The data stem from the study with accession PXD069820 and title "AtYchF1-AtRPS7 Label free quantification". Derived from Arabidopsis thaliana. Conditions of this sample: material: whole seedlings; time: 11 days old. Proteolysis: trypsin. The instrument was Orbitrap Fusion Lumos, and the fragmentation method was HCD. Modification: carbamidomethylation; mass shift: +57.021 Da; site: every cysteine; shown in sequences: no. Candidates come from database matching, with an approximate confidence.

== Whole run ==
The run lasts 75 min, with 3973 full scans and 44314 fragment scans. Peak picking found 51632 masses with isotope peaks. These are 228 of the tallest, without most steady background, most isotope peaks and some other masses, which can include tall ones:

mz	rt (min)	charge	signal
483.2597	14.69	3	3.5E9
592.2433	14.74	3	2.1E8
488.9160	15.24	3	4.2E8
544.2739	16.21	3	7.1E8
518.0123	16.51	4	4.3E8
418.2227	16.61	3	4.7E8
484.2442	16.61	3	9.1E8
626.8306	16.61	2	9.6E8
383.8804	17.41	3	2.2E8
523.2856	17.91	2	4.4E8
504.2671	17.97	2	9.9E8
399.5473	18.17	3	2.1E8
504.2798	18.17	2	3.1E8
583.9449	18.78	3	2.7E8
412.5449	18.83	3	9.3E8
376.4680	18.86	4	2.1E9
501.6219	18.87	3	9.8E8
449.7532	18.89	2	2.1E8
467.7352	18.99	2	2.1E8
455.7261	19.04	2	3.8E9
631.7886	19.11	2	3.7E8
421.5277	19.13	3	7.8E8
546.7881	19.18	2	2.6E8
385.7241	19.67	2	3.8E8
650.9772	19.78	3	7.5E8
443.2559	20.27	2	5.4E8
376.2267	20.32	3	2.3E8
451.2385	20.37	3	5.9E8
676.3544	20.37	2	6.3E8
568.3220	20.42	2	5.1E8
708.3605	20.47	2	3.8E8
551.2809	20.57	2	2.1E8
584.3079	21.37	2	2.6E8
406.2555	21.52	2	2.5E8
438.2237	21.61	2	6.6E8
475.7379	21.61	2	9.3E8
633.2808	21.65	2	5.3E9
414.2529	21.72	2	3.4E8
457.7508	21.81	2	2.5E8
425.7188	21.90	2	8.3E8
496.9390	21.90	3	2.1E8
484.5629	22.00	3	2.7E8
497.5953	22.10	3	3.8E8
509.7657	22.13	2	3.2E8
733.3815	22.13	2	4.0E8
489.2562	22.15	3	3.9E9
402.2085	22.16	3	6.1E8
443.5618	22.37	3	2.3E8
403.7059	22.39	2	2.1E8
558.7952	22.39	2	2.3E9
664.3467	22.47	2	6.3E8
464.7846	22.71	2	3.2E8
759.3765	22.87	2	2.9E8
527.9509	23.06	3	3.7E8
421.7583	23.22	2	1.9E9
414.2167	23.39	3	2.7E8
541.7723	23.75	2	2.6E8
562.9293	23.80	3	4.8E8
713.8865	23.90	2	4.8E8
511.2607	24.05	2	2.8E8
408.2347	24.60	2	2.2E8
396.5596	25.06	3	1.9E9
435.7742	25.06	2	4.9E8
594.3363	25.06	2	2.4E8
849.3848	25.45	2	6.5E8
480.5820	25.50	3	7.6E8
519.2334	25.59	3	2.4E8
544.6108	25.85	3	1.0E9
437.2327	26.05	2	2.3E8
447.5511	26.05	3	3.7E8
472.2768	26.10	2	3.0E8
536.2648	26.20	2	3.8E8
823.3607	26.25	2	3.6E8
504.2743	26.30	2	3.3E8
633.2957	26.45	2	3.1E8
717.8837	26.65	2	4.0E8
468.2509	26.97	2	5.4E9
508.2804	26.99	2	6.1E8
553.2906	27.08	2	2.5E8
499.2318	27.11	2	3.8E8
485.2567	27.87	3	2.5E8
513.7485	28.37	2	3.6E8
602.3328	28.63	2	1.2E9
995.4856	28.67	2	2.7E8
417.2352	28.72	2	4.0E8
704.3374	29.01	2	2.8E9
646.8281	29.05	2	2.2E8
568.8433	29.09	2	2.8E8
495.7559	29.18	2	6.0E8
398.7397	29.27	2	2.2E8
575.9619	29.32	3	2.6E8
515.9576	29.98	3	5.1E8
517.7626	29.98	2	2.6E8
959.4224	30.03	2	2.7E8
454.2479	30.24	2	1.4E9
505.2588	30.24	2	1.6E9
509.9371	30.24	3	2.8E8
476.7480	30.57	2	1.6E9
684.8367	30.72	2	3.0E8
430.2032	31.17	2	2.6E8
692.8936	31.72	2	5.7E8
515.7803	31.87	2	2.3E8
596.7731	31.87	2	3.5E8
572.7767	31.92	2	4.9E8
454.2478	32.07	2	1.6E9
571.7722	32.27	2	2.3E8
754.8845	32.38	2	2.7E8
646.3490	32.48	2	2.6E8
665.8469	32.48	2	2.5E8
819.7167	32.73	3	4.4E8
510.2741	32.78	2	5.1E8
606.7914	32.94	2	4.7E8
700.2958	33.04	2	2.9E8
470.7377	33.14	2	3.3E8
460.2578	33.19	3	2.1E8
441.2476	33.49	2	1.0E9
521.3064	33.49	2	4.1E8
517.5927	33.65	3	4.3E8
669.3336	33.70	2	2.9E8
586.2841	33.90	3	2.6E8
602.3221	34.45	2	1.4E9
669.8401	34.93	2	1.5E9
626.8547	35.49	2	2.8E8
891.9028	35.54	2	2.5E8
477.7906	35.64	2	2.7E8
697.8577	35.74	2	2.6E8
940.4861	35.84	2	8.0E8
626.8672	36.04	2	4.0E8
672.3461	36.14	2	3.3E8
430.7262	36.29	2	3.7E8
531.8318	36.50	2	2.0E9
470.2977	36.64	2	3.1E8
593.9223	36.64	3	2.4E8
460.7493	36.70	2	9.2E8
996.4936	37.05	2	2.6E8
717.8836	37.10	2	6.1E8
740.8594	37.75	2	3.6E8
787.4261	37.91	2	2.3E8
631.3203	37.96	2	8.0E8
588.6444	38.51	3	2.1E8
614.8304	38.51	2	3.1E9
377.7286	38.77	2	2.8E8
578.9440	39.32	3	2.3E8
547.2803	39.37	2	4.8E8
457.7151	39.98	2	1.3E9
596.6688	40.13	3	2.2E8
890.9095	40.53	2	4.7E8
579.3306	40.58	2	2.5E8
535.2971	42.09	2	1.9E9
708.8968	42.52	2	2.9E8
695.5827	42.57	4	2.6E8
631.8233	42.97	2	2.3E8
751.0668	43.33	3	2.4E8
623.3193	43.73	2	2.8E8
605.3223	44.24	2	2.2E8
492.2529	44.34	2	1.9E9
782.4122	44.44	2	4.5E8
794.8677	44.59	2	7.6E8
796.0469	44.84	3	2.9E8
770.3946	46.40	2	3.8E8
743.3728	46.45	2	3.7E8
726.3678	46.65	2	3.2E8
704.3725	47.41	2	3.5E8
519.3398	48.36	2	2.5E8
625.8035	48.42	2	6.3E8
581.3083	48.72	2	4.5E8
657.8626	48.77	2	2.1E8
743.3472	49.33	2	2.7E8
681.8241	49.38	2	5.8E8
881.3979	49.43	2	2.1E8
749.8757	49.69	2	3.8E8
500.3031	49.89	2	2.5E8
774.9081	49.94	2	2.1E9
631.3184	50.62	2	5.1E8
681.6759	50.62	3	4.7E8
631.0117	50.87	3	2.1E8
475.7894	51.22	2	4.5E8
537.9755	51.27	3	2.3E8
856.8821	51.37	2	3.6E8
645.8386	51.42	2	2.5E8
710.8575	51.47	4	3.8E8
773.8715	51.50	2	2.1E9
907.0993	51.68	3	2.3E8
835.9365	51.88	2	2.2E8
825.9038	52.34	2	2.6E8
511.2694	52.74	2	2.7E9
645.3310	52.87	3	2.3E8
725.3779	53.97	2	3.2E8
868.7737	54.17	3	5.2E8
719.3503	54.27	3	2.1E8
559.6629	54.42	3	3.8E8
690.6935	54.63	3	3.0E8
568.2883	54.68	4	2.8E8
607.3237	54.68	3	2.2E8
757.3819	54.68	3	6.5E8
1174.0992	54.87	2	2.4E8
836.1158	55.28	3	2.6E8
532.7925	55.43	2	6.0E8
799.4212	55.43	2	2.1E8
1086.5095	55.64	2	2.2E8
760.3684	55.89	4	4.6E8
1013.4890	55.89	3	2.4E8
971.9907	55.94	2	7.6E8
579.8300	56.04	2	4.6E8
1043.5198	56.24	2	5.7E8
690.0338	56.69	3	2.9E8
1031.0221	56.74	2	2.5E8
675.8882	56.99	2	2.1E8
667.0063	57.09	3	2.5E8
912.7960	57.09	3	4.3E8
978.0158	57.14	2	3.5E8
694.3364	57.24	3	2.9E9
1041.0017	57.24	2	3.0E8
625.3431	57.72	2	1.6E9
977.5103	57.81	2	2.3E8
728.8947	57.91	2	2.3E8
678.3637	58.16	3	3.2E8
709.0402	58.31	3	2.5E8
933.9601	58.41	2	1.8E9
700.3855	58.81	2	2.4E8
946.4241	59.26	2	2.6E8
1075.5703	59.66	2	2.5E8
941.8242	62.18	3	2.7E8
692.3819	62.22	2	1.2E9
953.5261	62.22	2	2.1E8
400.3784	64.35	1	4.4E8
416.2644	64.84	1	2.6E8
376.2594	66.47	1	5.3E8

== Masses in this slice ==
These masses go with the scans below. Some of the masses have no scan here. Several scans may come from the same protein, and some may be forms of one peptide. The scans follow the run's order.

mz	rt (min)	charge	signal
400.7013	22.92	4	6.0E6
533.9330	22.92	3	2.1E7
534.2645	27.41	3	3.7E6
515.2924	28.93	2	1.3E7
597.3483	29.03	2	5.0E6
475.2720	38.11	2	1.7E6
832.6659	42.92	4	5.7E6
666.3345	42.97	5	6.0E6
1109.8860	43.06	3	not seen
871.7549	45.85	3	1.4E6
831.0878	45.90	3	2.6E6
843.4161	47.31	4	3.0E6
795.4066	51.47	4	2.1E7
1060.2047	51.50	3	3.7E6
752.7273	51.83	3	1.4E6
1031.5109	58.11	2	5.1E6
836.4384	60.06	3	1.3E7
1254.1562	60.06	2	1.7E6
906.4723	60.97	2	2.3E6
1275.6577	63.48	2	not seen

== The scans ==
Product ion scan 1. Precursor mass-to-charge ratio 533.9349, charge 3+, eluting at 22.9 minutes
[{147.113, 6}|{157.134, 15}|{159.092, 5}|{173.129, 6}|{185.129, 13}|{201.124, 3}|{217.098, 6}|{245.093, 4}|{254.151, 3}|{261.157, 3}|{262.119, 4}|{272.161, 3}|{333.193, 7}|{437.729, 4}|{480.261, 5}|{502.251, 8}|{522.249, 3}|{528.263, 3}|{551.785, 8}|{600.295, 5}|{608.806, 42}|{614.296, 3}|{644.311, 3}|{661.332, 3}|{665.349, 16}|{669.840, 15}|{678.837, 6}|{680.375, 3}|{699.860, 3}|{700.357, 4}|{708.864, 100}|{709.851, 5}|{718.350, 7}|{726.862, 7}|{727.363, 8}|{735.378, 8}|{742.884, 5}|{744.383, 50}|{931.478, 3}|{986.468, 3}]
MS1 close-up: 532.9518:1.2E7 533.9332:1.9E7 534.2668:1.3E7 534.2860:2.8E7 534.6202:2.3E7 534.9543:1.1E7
Interpretation: FNGGGHVNHSIFWK (99%)
From: Superoxide dismutase [Mn] 1, mitochondrial (MSD1, O81235)
Peak assignments: 147.113: y1+, 159.092: Imm-W, 245.093: b2-NH3+, 262.119: b2+, 333.193: y2+, 480.261: y3+, 528.263: p-NH3+++, 661.332: y12-NH3++, 669.840: y12++, 680.375: y5+, 726.862: y13++, 727.363: y13++ 13C, 931.478: y7+

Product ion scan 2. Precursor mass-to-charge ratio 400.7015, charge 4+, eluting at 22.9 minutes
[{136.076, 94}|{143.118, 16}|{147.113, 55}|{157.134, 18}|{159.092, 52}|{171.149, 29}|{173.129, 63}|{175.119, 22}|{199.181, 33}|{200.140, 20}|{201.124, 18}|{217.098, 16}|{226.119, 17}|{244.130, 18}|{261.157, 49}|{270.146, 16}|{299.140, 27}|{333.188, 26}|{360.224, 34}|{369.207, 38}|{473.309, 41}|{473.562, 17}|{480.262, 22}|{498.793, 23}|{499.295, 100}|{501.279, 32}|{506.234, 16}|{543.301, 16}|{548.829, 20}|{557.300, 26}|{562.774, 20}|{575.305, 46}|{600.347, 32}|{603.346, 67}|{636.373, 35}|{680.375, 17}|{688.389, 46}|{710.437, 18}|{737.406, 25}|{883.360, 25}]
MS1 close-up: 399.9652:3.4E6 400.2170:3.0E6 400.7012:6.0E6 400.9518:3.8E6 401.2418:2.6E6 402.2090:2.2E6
The same neutral mass as scan 1, at another charge and at about the same time. The peaks in common include that scan's y1+, y2+, y3+ and y5+.
Interpretation: FNGGGHVNHSIFWK (90%)
From: Superoxide dismutase [Mn] 1, mitochondrial (MSD1, O81235)
Peak assignments: 147.113: y1+, 159.092: Imm-W, 333.188: y2+, 480.262: y3+, 575.305: y9-H2O++, 680.375: y5+

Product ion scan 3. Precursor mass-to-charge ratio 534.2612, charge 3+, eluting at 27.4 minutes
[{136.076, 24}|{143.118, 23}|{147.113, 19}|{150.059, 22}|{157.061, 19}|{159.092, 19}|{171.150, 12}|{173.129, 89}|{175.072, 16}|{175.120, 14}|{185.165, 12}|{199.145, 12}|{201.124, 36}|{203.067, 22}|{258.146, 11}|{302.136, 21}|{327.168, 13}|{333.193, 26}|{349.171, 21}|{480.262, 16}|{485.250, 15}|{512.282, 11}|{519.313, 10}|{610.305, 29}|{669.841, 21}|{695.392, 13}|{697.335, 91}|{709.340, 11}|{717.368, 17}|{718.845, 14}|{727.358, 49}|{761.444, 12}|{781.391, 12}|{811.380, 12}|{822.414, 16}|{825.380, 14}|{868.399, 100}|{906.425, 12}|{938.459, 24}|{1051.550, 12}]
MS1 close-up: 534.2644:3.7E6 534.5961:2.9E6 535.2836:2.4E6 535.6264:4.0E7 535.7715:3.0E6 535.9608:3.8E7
Relative to scan 1, this peptide measures about 0.98 Da heavier. Recurring here: that scan's y1+, y2+, y3+ and y12++. Moved by the same mass, divided by the ion's charge: that scan's y13++ to 727.358.
Interpretation: FN(+0.98)GGGHVNHSIFWK (75%) / something unlisted (25%)
From: Superoxide dismutase [Mn] 1, mitochondrial (MSD1, O81235), if the peptide is right
Peak assignments: 147.113: y1+, 159.092: Imm-W, 333.193: y2+, 480.262: y3+, 669.841: y12++, 718.845: y13-NH3++, 727.358: y13++

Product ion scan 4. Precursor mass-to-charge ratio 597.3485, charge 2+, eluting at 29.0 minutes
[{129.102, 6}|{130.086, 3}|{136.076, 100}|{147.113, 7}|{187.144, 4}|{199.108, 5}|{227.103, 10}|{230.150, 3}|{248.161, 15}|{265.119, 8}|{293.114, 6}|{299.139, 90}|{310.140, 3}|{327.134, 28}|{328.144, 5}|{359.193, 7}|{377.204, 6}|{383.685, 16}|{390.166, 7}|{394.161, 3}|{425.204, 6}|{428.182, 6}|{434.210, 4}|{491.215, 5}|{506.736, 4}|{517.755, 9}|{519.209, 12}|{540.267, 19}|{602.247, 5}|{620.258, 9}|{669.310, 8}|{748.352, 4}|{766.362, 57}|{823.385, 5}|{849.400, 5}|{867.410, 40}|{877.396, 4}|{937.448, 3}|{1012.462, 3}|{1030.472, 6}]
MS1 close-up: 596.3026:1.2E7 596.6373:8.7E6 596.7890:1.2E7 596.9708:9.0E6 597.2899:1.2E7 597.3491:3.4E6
Interpretation: TIELGLSHVPK (60%) / something unlisted (40%)
From: PPPDE putative thiol peptidase family protein (T1B9.26, Q9SFT9), if the peptide is right
Peak assignments: 129.102: y1-H2O+, 130.086: y1-NH3+, 147.113: y1+, 187.144: a2+

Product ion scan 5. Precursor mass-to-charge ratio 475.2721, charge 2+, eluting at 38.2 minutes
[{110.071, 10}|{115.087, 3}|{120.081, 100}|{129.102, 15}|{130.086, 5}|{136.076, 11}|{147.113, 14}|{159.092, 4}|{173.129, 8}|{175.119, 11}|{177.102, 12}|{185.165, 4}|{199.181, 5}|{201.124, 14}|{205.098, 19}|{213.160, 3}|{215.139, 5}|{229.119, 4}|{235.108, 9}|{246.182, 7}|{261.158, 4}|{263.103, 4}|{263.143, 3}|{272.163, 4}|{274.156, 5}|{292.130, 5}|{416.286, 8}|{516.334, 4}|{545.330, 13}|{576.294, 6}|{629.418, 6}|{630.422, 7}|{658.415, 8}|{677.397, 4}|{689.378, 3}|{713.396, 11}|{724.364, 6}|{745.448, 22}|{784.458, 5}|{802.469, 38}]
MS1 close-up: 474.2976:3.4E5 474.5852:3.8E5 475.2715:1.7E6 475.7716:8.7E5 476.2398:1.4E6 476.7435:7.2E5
Interpretation: FGSLEGLVK (99%)
From: Superoxide dismutase [Mn] 1, mitochondrial (MSD1, O81235)
Peak assignments: 120.081: Imm-F, 129.102: y1-H2O+, 130.086: y1-NH3+, 147.113: y1+, 173.129: int SL-CO, 177.102: a2+, 185.165: int LV-CO, 201.124: int SL, 205.098: b2+, 213.160: int LV, 246.182: y2+, 292.130: b3+, 416.286: y4+, 545.330: y5+, 658.415: y6+, 745.448: y7+, 784.458: y8-H2O+, 802.469: y8+

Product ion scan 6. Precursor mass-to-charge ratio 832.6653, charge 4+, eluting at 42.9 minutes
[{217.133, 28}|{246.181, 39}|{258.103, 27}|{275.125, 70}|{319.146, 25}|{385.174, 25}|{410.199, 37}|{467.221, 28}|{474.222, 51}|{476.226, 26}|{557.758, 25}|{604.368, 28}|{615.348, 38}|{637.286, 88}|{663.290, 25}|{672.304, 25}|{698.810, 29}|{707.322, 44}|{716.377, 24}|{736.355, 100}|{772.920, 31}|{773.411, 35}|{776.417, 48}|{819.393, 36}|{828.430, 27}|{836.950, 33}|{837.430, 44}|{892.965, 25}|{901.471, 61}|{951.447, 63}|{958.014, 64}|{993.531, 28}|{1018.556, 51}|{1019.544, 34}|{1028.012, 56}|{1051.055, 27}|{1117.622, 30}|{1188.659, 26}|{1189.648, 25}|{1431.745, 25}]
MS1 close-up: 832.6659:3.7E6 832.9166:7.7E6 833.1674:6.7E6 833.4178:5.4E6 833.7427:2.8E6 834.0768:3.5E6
Interpretation: HHQAYVTNYNNALEQLDQAVNKGDASTVVK (99%)
From: Superoxide dismutase [Mn] 1, mitochondrial (MSD1, O81235)
Peak assignments: 246.181: y2+, 275.125: b2+, 319.146: b5++, 385.174: b3-H2O+, 410.199: b7-H2O++, 467.221: b8-H2O++, 474.222: b4+, 476.226: b8++, 557.758: b9++, 604.368: y6+, 637.286: b5+, 663.290: b11-NH3++, 698.810: b12-NH3++, 707.322: b12++, 716.377: y14++, 736.355: b6+, 772.920: y15++, 776.417: y8+, 819.393: b7-H2O+, 828.430: y16-NH3++, 836.950: y16++, 892.965: y17-NH3++, 901.471: y17++, 951.447: b8+, 958.014: y18++, 993.531: y19++, 1018.556: y10+, 1117.622: y11+, 1188.659: y12+, 1431.745: y14+

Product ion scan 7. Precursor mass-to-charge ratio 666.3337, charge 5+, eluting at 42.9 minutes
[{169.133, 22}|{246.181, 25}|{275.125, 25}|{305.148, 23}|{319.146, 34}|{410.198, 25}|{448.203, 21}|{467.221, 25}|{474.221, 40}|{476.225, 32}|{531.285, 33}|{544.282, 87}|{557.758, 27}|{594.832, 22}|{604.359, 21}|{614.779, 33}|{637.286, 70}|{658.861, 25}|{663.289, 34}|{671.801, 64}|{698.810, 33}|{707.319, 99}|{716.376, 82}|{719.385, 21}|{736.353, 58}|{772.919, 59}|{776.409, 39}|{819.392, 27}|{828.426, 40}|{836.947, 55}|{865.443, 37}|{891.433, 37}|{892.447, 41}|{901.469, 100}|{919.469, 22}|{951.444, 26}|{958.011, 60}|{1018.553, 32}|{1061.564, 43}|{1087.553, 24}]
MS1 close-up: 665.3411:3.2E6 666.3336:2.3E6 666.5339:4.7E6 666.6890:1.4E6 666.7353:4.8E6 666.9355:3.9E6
The same neutral mass as scan 6, at another charge and at about the same time. The peaks in common include that scan's y2+, y8+, y10+, y14++, y15++, y16++, y17++ and y18++.
Interpretation: HHQAYVTNYNNALEQLDQAVNKGDASTVVK (99%)
From: Superoxide dismutase [Mn] 1, mitochondrial (MSD1, O81235)
Peak assignments: 246.181: y2+, 275.125: b2+, 319.146: b5++, 410.198: b7-H2O++, 448.203: b11+++, 467.221: b8-H2O++, 474.221: b4+, 476.225: b8++, 557.758: b9++, 594.832: y12++, 614.779: b10++, 637.286: b5+, 658.861: y13++, 663.289: b11-NH3++, 671.801: b11++, 698.810: b12-NH3++, 707.319: b12++, 716.376: y14++, 736.353: b6+, 772.919: y15++, 776.409: y8+, 819.392: b7-H2O+, 828.426: y16-NH3++, 836.947: y16++, 901.469: y17++, 951.444: b8+, 958.011: y18++, 1018.553: y10+

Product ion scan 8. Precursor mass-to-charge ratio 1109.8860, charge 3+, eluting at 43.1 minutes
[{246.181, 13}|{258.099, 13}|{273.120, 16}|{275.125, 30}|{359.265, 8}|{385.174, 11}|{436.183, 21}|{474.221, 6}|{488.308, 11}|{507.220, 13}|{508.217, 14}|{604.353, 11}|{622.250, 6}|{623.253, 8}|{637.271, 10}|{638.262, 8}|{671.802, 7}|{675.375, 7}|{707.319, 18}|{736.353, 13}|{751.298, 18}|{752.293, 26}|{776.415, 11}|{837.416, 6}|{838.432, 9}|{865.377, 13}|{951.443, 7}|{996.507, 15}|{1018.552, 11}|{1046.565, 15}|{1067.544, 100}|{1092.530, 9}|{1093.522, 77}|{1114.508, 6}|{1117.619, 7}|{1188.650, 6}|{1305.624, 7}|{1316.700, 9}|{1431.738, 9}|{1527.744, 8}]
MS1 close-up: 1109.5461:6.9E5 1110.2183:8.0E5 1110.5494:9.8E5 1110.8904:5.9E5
The same neutral mass as scan 7, at another charge and at about the same time. Recurring here: that scan's b4+, b6+, b8+, b11++, b12++, y2+, y8+ and y10+.
Interpretation: HHQAYVTNYNNALEQLDQAVNKGDASTVVK (99%)
From: Superoxide dismutase [Mn] 1, mitochondrial (MSD1, O81235)
Peak assignments: 246.181: y2+, 275.125: b2+, 385.174: b3-H2O+, 474.221: b4+, 671.802: b11++, 707.319: b12++, 736.353: b6+, 776.415: y8+, 951.443: b8+, 1018.552: y10+, 1114.508: b9+, 1117.619: y11+, 1188.650: y12+, 1431.738: y14+

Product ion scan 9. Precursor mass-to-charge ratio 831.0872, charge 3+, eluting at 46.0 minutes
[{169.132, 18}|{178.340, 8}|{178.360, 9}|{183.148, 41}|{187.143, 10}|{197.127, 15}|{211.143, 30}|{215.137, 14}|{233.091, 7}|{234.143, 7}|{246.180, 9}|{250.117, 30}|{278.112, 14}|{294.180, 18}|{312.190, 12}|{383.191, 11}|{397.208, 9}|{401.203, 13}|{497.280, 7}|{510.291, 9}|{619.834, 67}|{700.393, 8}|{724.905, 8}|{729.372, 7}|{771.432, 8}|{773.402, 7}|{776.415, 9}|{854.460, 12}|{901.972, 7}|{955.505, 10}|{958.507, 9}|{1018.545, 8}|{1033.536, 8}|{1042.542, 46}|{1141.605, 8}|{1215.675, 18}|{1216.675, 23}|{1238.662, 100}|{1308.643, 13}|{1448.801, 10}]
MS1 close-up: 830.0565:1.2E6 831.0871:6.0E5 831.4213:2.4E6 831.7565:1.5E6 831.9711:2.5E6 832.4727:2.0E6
Compared with scan 6, this peptide measures about 836.39 Da lighter. Shared peaks include that scan's y2+, y8+ and y10+.
Interpretation: NYNNALEQLDQAVNKGDASTVVK (60%) / something unlisted (40%)
From: Superoxide dismutase [Mn] 1, mitochondrial (MSD1, O81235), if the peptide is right
Peak assignments: 215.137: y4-NH3++, 246.180: y2+, 250.117: a2+, 278.112: b2+, 776.415: y8+, 1018.545: y10+

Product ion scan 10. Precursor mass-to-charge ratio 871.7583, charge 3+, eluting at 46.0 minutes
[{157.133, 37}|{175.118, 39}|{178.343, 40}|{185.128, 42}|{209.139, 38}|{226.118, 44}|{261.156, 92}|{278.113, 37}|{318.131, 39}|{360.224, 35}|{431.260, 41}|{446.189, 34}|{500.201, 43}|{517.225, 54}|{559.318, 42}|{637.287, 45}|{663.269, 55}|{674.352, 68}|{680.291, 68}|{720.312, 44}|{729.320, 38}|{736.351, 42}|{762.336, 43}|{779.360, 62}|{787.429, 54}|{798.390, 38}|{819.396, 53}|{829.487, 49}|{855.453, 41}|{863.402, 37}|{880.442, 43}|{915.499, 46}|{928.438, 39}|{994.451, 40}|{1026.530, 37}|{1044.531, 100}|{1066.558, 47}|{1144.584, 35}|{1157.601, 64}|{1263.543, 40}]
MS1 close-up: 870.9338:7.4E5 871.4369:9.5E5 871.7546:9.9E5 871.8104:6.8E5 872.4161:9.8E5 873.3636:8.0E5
Interpretation: (+43.01)-HHQAYVTNYNNALEQLDQAVNK (85%) / something unlisted (15%)
From: Superoxide dismutase [Mn] 1, mitochondrial (MSD1, O81235)
Peak assignments: 157.133: int AL-CO, 185.128: int AL, 261.156: y2+, 278.113: int NY, 318.131: b2+, 360.224: y3+, 431.260: y4+, 446.189: b3+, 500.201: b4-NH3+, 517.225: b4+, 559.318: y5+, 663.269: b5-NH3+, 674.352: y6+, 680.291: b5+, 720.312: b12-NH3++, 762.336: b6-NH3+, 779.360: b6+, 787.429: y7+, 994.451: b8+, 1026.530: y9-H2O+, 1044.531: y9+

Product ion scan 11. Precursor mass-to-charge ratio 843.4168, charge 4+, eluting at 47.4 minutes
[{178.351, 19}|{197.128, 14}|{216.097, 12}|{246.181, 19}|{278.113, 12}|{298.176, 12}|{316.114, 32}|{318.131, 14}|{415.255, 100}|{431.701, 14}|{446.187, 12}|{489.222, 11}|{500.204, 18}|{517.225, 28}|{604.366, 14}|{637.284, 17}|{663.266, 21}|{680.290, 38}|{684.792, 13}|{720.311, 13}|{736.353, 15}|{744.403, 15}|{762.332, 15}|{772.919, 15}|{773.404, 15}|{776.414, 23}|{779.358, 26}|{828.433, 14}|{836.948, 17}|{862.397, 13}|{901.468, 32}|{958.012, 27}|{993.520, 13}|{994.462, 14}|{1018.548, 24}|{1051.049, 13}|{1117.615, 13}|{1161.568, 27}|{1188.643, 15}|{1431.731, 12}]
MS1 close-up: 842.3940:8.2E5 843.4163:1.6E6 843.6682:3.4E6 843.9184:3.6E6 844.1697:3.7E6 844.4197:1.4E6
Compared with scan 8, this peptide measures about 43.00 Da heavier. The peaks in common include that scan's y2+, y8+, y10+, y11+, y12+ and y14+. Moved by the same mass: that scan's b2+ to 318.131, b4+ to 517.225, b6+ to 779.358, b8+ to 994.462.
Interpretation: (+43.01)-HHQAYVTNYNNALEQLDQAVNKGDASTVVK (90%)
From: Superoxide dismutase [Mn] 1, mitochondrial (MSD1, O81235)
Peak assignments: 216.097: int TN, 246.181: y2+, 278.113: int NY, 318.131: b2+, 431.701: b7-H2O++, 446.187: b3+, 489.222: b8-NH3++, 500.204: b4-NH3+, 517.225: b4+, 604.366: y6+, 663.266: b5-NH3+, 680.290: b5+, 684.792: b11-NH3++, 720.311: b12-NH3++, 762.332: b6-NH3+, 772.919: y15++, 776.414: y8+, 779.358: b6+, 828.433: y16-NH3++, 836.948: y16++, 862.397: b7-H2O+, 901.468: y17++, 958.012: y18++, 993.520: y19++, 994.462: b8+, 1018.548: y10+, 1117.615: y11+, 1188.643: y12+, 1431.731: y14+

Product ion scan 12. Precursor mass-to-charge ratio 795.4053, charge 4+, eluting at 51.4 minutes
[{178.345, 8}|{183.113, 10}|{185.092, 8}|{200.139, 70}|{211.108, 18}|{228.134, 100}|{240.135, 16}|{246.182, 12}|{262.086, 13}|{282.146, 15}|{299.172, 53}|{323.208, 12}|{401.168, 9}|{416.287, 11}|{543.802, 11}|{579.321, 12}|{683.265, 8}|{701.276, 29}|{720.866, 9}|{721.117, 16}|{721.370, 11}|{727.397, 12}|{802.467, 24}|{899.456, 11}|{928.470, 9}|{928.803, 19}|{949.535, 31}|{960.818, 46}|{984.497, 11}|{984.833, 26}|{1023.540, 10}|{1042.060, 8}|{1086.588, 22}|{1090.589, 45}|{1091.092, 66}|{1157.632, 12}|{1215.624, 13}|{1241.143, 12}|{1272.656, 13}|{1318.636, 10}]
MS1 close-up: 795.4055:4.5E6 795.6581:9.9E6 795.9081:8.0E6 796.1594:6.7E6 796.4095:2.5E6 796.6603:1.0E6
Relative to scan 5, this peptide measures about 2229.06 Da heavier. Recurring here: that scan's y2+, y4+ and y8+.
Interpretation: NLAPSSEGGGEPPKGSLGSAIDAHFGSLEGLVK (90%)
From: Superoxide dismutase [Mn] 1, mitochondrial (MSD1, O81235)
Peak assignments: 185.092: int PS, 200.139: a2+, 211.108: b2-NH3+, 228.134: b2+, 246.182: y2+, 282.146: b3-NH3+, 299.172: b3+, 323.208: int PPK, 401.168: int PSSE, 416.287: y4+, 543.802: y10++, 579.321: y11++, 720.866: y30++++, 721.117: y30++++ 13C, 721.370: y30++++ 13C2, 727.397: y22+++, 802.467: y8+, 899.456: y28+++, 928.470: y29+++, 928.803: y29+++ 13C, 949.535: y9+, 960.818: y30+++, 984.497: y31+++, 984.833: y31+++ 13C, 1042.060: y21++, 1086.588: y10+, 1090.589: y22++, 1091.092: y22++ 13C, 1157.632: y11+, 1272.656: y12+

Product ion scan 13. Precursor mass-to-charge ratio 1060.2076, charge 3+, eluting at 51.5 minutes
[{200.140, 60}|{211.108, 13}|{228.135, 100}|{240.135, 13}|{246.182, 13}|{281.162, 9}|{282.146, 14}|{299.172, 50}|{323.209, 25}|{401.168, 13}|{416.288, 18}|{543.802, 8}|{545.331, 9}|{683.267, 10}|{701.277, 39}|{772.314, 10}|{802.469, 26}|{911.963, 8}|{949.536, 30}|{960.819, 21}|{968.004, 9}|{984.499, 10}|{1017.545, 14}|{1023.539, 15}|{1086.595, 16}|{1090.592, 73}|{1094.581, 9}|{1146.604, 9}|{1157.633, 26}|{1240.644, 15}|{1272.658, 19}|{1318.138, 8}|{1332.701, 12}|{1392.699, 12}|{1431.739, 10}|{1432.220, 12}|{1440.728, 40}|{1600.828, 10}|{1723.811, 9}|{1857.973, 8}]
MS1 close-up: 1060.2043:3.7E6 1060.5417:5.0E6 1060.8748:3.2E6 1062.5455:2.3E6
The same neutral mass as scan 12, in a different charge state and at about the same time. Recurring here: scan 12's y9+, y10+, y10++, y11+, y12+, y22++, y30+++ and y31+++.
Interpretation: NLAPSSEGGGEPPKGSLGSAIDAHFGSLEGLVK (90%)
From: Superoxide dismutase [Mn] 1, mitochondrial (MSD1, O81235)
Peak assignments: 200.140: a2+, 211.108: b2-NH3+, 228.135: b2+, 246.182: y2+, 281.162: b3-H2O+, 282.146: b3-NH3+, 299.172: b3+, 323.209: int PPK, 401.168: int PSSE, 416.288: y4+, 543.802: y10++, 545.331: y5+, 802.469: y8+, 949.536: y9+, 960.819: y30+++, 984.499: y31+++, 1086.595: y10+, 1090.592: y22++, 1146.604: y23-NH3++, 1157.633: y11+, 1240.644: y26++, 1272.658: y12+, 1432.220: y30-NH3++, 1440.728: y30++, 1600.828: y16+, 1857.973: y19+

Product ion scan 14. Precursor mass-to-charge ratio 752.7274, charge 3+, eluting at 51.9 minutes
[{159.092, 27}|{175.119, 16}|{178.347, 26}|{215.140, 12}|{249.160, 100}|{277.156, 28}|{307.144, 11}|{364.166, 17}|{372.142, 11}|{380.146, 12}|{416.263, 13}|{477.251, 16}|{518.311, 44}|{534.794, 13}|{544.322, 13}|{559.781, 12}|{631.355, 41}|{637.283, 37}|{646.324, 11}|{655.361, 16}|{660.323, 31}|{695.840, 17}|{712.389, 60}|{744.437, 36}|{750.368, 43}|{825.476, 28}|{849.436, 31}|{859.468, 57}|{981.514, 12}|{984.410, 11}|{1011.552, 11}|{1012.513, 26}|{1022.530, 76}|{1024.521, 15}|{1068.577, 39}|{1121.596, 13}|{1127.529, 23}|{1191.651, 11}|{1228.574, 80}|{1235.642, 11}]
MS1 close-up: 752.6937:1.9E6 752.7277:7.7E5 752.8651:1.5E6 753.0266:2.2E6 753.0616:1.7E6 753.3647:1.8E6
Interpretation: (+42.01)-AEEAHKVTLNVYDLSQGLAR (99%)
From: PPPDE putative thiol peptidase family protein (T1B9.26, Q9SFT9)
Peak assignments: 175.119: y1+, 372.142: b3+, 416.263: y4+, 544.322: y5+, 559.781: b10-NH3++, 631.355: y6+, 744.437: y7+, 859.468: y8+, 1022.530: y9+, 1121.596: y10+, 1235.642: y11+
Looks chimeric with: YITDYVICLGCK (2+, m/z 752.86): 277.156: b2+, 307.144: y2+, 364.166: y3+, 477.251: y4+, 637.283: y5+, 750.368: y6+, 849.436: y7+, 1127.529: y9+, 1228.574: y10+

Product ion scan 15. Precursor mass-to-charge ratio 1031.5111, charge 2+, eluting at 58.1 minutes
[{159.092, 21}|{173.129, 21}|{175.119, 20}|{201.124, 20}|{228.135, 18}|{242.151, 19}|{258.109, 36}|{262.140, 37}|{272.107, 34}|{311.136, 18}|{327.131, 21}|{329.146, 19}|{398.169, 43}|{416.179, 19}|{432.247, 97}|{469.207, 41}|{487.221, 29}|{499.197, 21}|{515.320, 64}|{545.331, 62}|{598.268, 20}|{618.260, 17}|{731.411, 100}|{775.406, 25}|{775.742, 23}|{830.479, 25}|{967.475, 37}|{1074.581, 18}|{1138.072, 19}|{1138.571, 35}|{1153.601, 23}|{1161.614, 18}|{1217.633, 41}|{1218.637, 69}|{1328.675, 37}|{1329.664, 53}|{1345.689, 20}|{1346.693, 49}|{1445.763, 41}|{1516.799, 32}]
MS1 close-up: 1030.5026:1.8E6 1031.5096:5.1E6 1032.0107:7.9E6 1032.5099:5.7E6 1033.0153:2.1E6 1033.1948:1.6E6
Interpretation: MSAEGAAVQGSGWVWLGLDK (90%)
From: Superoxide dismutase [Mn] 1, mitochondrial (MSD1, O81235)
Peak assignments: 159.092: Imm-W, 242.151: int AAV, 258.109: int AEG, 262.140: y2+, 272.107: b3-H2O+, 329.146: int AEGA, 432.247: y4+, 545.331: y5+, 618.260: b7+, 731.411: y6+, 830.479: y7+, 1217.633: y11+, 1328.675: y12-NH3+, 1345.689: y12+

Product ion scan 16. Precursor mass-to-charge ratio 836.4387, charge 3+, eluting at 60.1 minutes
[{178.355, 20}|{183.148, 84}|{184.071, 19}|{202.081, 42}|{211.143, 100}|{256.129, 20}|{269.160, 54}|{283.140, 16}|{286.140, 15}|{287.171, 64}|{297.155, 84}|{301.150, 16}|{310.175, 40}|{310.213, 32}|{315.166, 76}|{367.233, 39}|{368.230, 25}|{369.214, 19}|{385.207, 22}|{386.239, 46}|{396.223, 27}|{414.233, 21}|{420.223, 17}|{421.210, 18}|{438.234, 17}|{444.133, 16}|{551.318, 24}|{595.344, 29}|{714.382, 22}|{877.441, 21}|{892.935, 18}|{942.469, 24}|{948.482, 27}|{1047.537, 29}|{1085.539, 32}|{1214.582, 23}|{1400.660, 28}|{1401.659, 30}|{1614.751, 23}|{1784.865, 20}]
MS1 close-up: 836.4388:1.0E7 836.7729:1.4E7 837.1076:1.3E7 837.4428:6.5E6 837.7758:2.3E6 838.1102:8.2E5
Interpretation: GGSLVPLVGIDVWEHAYYLQYK (99%)
From: Superoxide dismutase [Mn] 1, mitochondrial (MSD1, O81235)
Peak assignments: 183.148: int PL-CO, 184.071: b3-H2O+, 202.081: b3+, 211.143: int PL, 286.140: int GID, 287.171: a4+, 297.155: b4-H2O+, 310.175: y2+, 310.213: int LVP, 315.166: b4+, 367.233: int PLVG, 385.207: int VGID, 386.239: a5+, 396.223: b5-H2O+, 414.233: b5+, 420.223: y3-H2O+, 421.210: y3-NH3+, 438.234: y3+, 551.318: y4+, 595.344: int PLVGID, 714.382: y5+, 877.441: y6+, 892.935: y14++, 942.469: y15++, 948.482: y7+, 1047.537: y17++, 1085.539: y8+, 1214.582: y9+, 1400.660: y10+, 1401.659: y10+ 13C, 1614.751: y12+, 1784.865: y14+

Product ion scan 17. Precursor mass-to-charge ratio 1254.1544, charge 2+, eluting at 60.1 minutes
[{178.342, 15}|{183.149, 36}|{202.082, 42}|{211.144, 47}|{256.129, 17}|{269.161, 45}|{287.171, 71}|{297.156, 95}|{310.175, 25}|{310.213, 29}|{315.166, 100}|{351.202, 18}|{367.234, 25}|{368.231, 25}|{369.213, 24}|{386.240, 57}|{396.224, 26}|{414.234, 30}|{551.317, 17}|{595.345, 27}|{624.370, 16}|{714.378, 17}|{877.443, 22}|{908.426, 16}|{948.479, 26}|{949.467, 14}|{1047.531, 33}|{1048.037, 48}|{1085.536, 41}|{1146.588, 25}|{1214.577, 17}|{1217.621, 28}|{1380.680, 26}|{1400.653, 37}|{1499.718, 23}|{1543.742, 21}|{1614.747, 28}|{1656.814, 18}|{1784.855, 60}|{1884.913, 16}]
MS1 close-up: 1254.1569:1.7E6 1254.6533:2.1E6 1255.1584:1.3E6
The same neutral mass as scan 16, at another charge and at about the same time. Shared peaks include that scan's y6+, y7+, y8+, y9+, y10+, y12+, y14+ and y17++.
Interpretation: GGSLVPLVGIDVWEHAYYLQYK (99%)
From: Superoxide dismutase [Mn] 1, mitochondrial (MSD1, O81235)
Peak assignments: 183.149: int PL-CO, 202.082: b3+, 211.144: int PL, 287.171: a4+, 297.156: b4-H2O+, 310.175: y2+, 310.213: int LVP, 315.166: b4+, 367.234: int PLVG, 386.240: a5+, 396.224: b5-H2O+, 414.234: b5+, 551.317: y4+, 595.345: int PLVGID, 624.370: b7+, 714.378: y5+, 877.443: y6+, 948.479: y7+, 1047.531: y17++, 1048.037: y17++ 13C, 1085.536: y8+, 1214.577: y9+, 1400.653: y10+, 1499.718: y11+, 1614.747: y12+, 1784.855: y14+

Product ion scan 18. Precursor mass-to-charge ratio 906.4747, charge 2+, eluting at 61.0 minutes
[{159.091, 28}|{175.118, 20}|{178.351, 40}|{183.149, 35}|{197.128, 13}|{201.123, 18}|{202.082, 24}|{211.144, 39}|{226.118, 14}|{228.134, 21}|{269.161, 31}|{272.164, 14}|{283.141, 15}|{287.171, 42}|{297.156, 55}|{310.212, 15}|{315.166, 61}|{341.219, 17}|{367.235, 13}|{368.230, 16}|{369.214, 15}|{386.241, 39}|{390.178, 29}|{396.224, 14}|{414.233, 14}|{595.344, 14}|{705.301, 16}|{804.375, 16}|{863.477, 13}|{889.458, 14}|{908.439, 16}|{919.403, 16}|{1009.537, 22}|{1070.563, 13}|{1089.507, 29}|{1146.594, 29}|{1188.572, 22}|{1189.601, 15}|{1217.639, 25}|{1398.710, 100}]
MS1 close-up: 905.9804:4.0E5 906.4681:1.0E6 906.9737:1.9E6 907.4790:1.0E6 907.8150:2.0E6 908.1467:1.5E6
Relative to scan 17, this peptide measures about 695.36 Da lighter. Recurring here: that scan's b3+, b4+ and b5+. Moved by the same mass: scan 17's y8+ to 390.178 (y3+ here), y10+ to 705.301 (y5+ here), y11+ to 804.375 (y6+ here), y12+ to 919.403 (y7+ here), y14+ to 1089.507 (y9+ here).
Interpretation: GGSLVPLVGIDVWEHAY (99%)
From: Superoxide dismutase [Mn] 1, mitochondrial (MSD1, O81235)
Peak assignments: 159.091: Imm-W, 183.149: int PL-CO, 197.128: int VP, 201.123: int SL, 202.082: b3+, 211.144: int PL, 287.171: a4+, 297.156: b4-H2O+, 310.212: int LVP, 315.166: b4+, 367.235: int PLVG, 386.241: a5+, 390.178: y3+, 396.224: b5-H2O+, 414.233: b5+, 595.344: int PLVGID, 705.301: y5+, 804.375: y6+, 919.403: y7+, 1089.507: y9+, 1188.572: y10+, 1398.710: y12+

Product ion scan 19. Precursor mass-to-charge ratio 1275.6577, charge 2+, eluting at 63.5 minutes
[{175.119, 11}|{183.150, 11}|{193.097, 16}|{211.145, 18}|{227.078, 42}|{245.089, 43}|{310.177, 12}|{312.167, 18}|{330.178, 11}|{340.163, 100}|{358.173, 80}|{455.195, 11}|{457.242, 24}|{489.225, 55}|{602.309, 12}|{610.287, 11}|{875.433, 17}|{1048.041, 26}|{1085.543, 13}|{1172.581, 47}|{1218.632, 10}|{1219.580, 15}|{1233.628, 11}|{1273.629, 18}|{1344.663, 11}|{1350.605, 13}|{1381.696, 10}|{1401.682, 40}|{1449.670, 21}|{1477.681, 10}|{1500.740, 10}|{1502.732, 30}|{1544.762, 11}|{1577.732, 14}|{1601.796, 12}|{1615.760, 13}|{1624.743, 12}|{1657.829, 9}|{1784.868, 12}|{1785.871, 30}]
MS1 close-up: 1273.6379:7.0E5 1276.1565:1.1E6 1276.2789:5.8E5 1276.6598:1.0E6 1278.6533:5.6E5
Interpretation: (+43.01)-GGSLVPLVGIDVWEHAYYLQYK (35%) / something unlisted (65%)
From: Superoxide dismutase [Mn] 1, mitochondrial (MSD1, O81235), if the peptide is right
Peak assignments: 227.078: b3-H2O+, 245.089: b3+, 310.177: y2+, 330.178: a4+, 340.163: b4-H2O+, 358.173: b4+, 457.242: b5+, 1048.041: b19-H2O++, 1085.543: y8+, 1784.868: y14+

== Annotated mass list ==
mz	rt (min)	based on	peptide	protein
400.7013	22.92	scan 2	FNGGGHVNHSIFWK	MSD1
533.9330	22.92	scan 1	FNGGGHVNHSIFWK	MSD1
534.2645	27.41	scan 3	FN(+0.98)GGGHVNHSIFWK (uncertain)	MSD1, if the peptide is right
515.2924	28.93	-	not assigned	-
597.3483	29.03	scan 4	TIELGLSHVPK (uncertain)	T1B9.26, if the peptide is right
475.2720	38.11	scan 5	FGSLEGLVK	MSD1
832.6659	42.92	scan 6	HHQAYVTNYNNALEQLDQAVNKGDASTVVK	MSD1
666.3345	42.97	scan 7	HHQAYVTNYNNALEQLDQAVNKGDASTVVK	MSD1
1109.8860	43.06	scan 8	HHQAYVTNYNNALEQLDQAVNKGDASTVVK	MSD1
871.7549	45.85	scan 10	(+43.01)-HHQAYVTNYNNALEQLDQAVNK	MSD1
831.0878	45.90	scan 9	NYNNALEQLDQAVNKGDASTVVK (uncertain)	MSD1, if the peptide is right
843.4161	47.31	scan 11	(+43.01)-HHQAYVTNYNNALEQLDQAVNKGDASTVVK	MSD1
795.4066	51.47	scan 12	NLAPSSEGGGEPPKGSLGSAIDAHFGSLEGLVK	MSD1
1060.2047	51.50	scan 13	NLAPSSEGGGEPPKGSLGSAIDAHFGSLEGLVK	MSD1
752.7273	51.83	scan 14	(+42.01)-AEEAHKVTLNVYDLSQGLAR	T1B9.26
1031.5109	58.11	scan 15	MSAEGAAVQGSGWVWLGLDK	MSD1
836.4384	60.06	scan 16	GGSLVPLVGIDVWEHAYYLQYK	MSD1
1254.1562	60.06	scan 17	GGSLVPLVGIDVWEHAYYLQYK	MSD1
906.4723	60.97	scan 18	GGSLVPLVGIDVWEHAY	MSD1
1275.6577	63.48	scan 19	(+43.01)-GGSLVPLVGIDVWEHAYYLQYK (only a guess)	MSD1, if the peptide is right

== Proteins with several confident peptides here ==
- Scans 1, 2, 5, 6, 7, 8, 10, 11, 12, 13, 15, 16, 17 and 18: 8 peptides of Superoxide dismutase [Mn] 1, mitochondrial (MSD1, O81235). These scans cover residues 59-88, 95-141, 143-162 and 182-203 of its 231 residues. Scans 3, 9 and 19 may belong here too.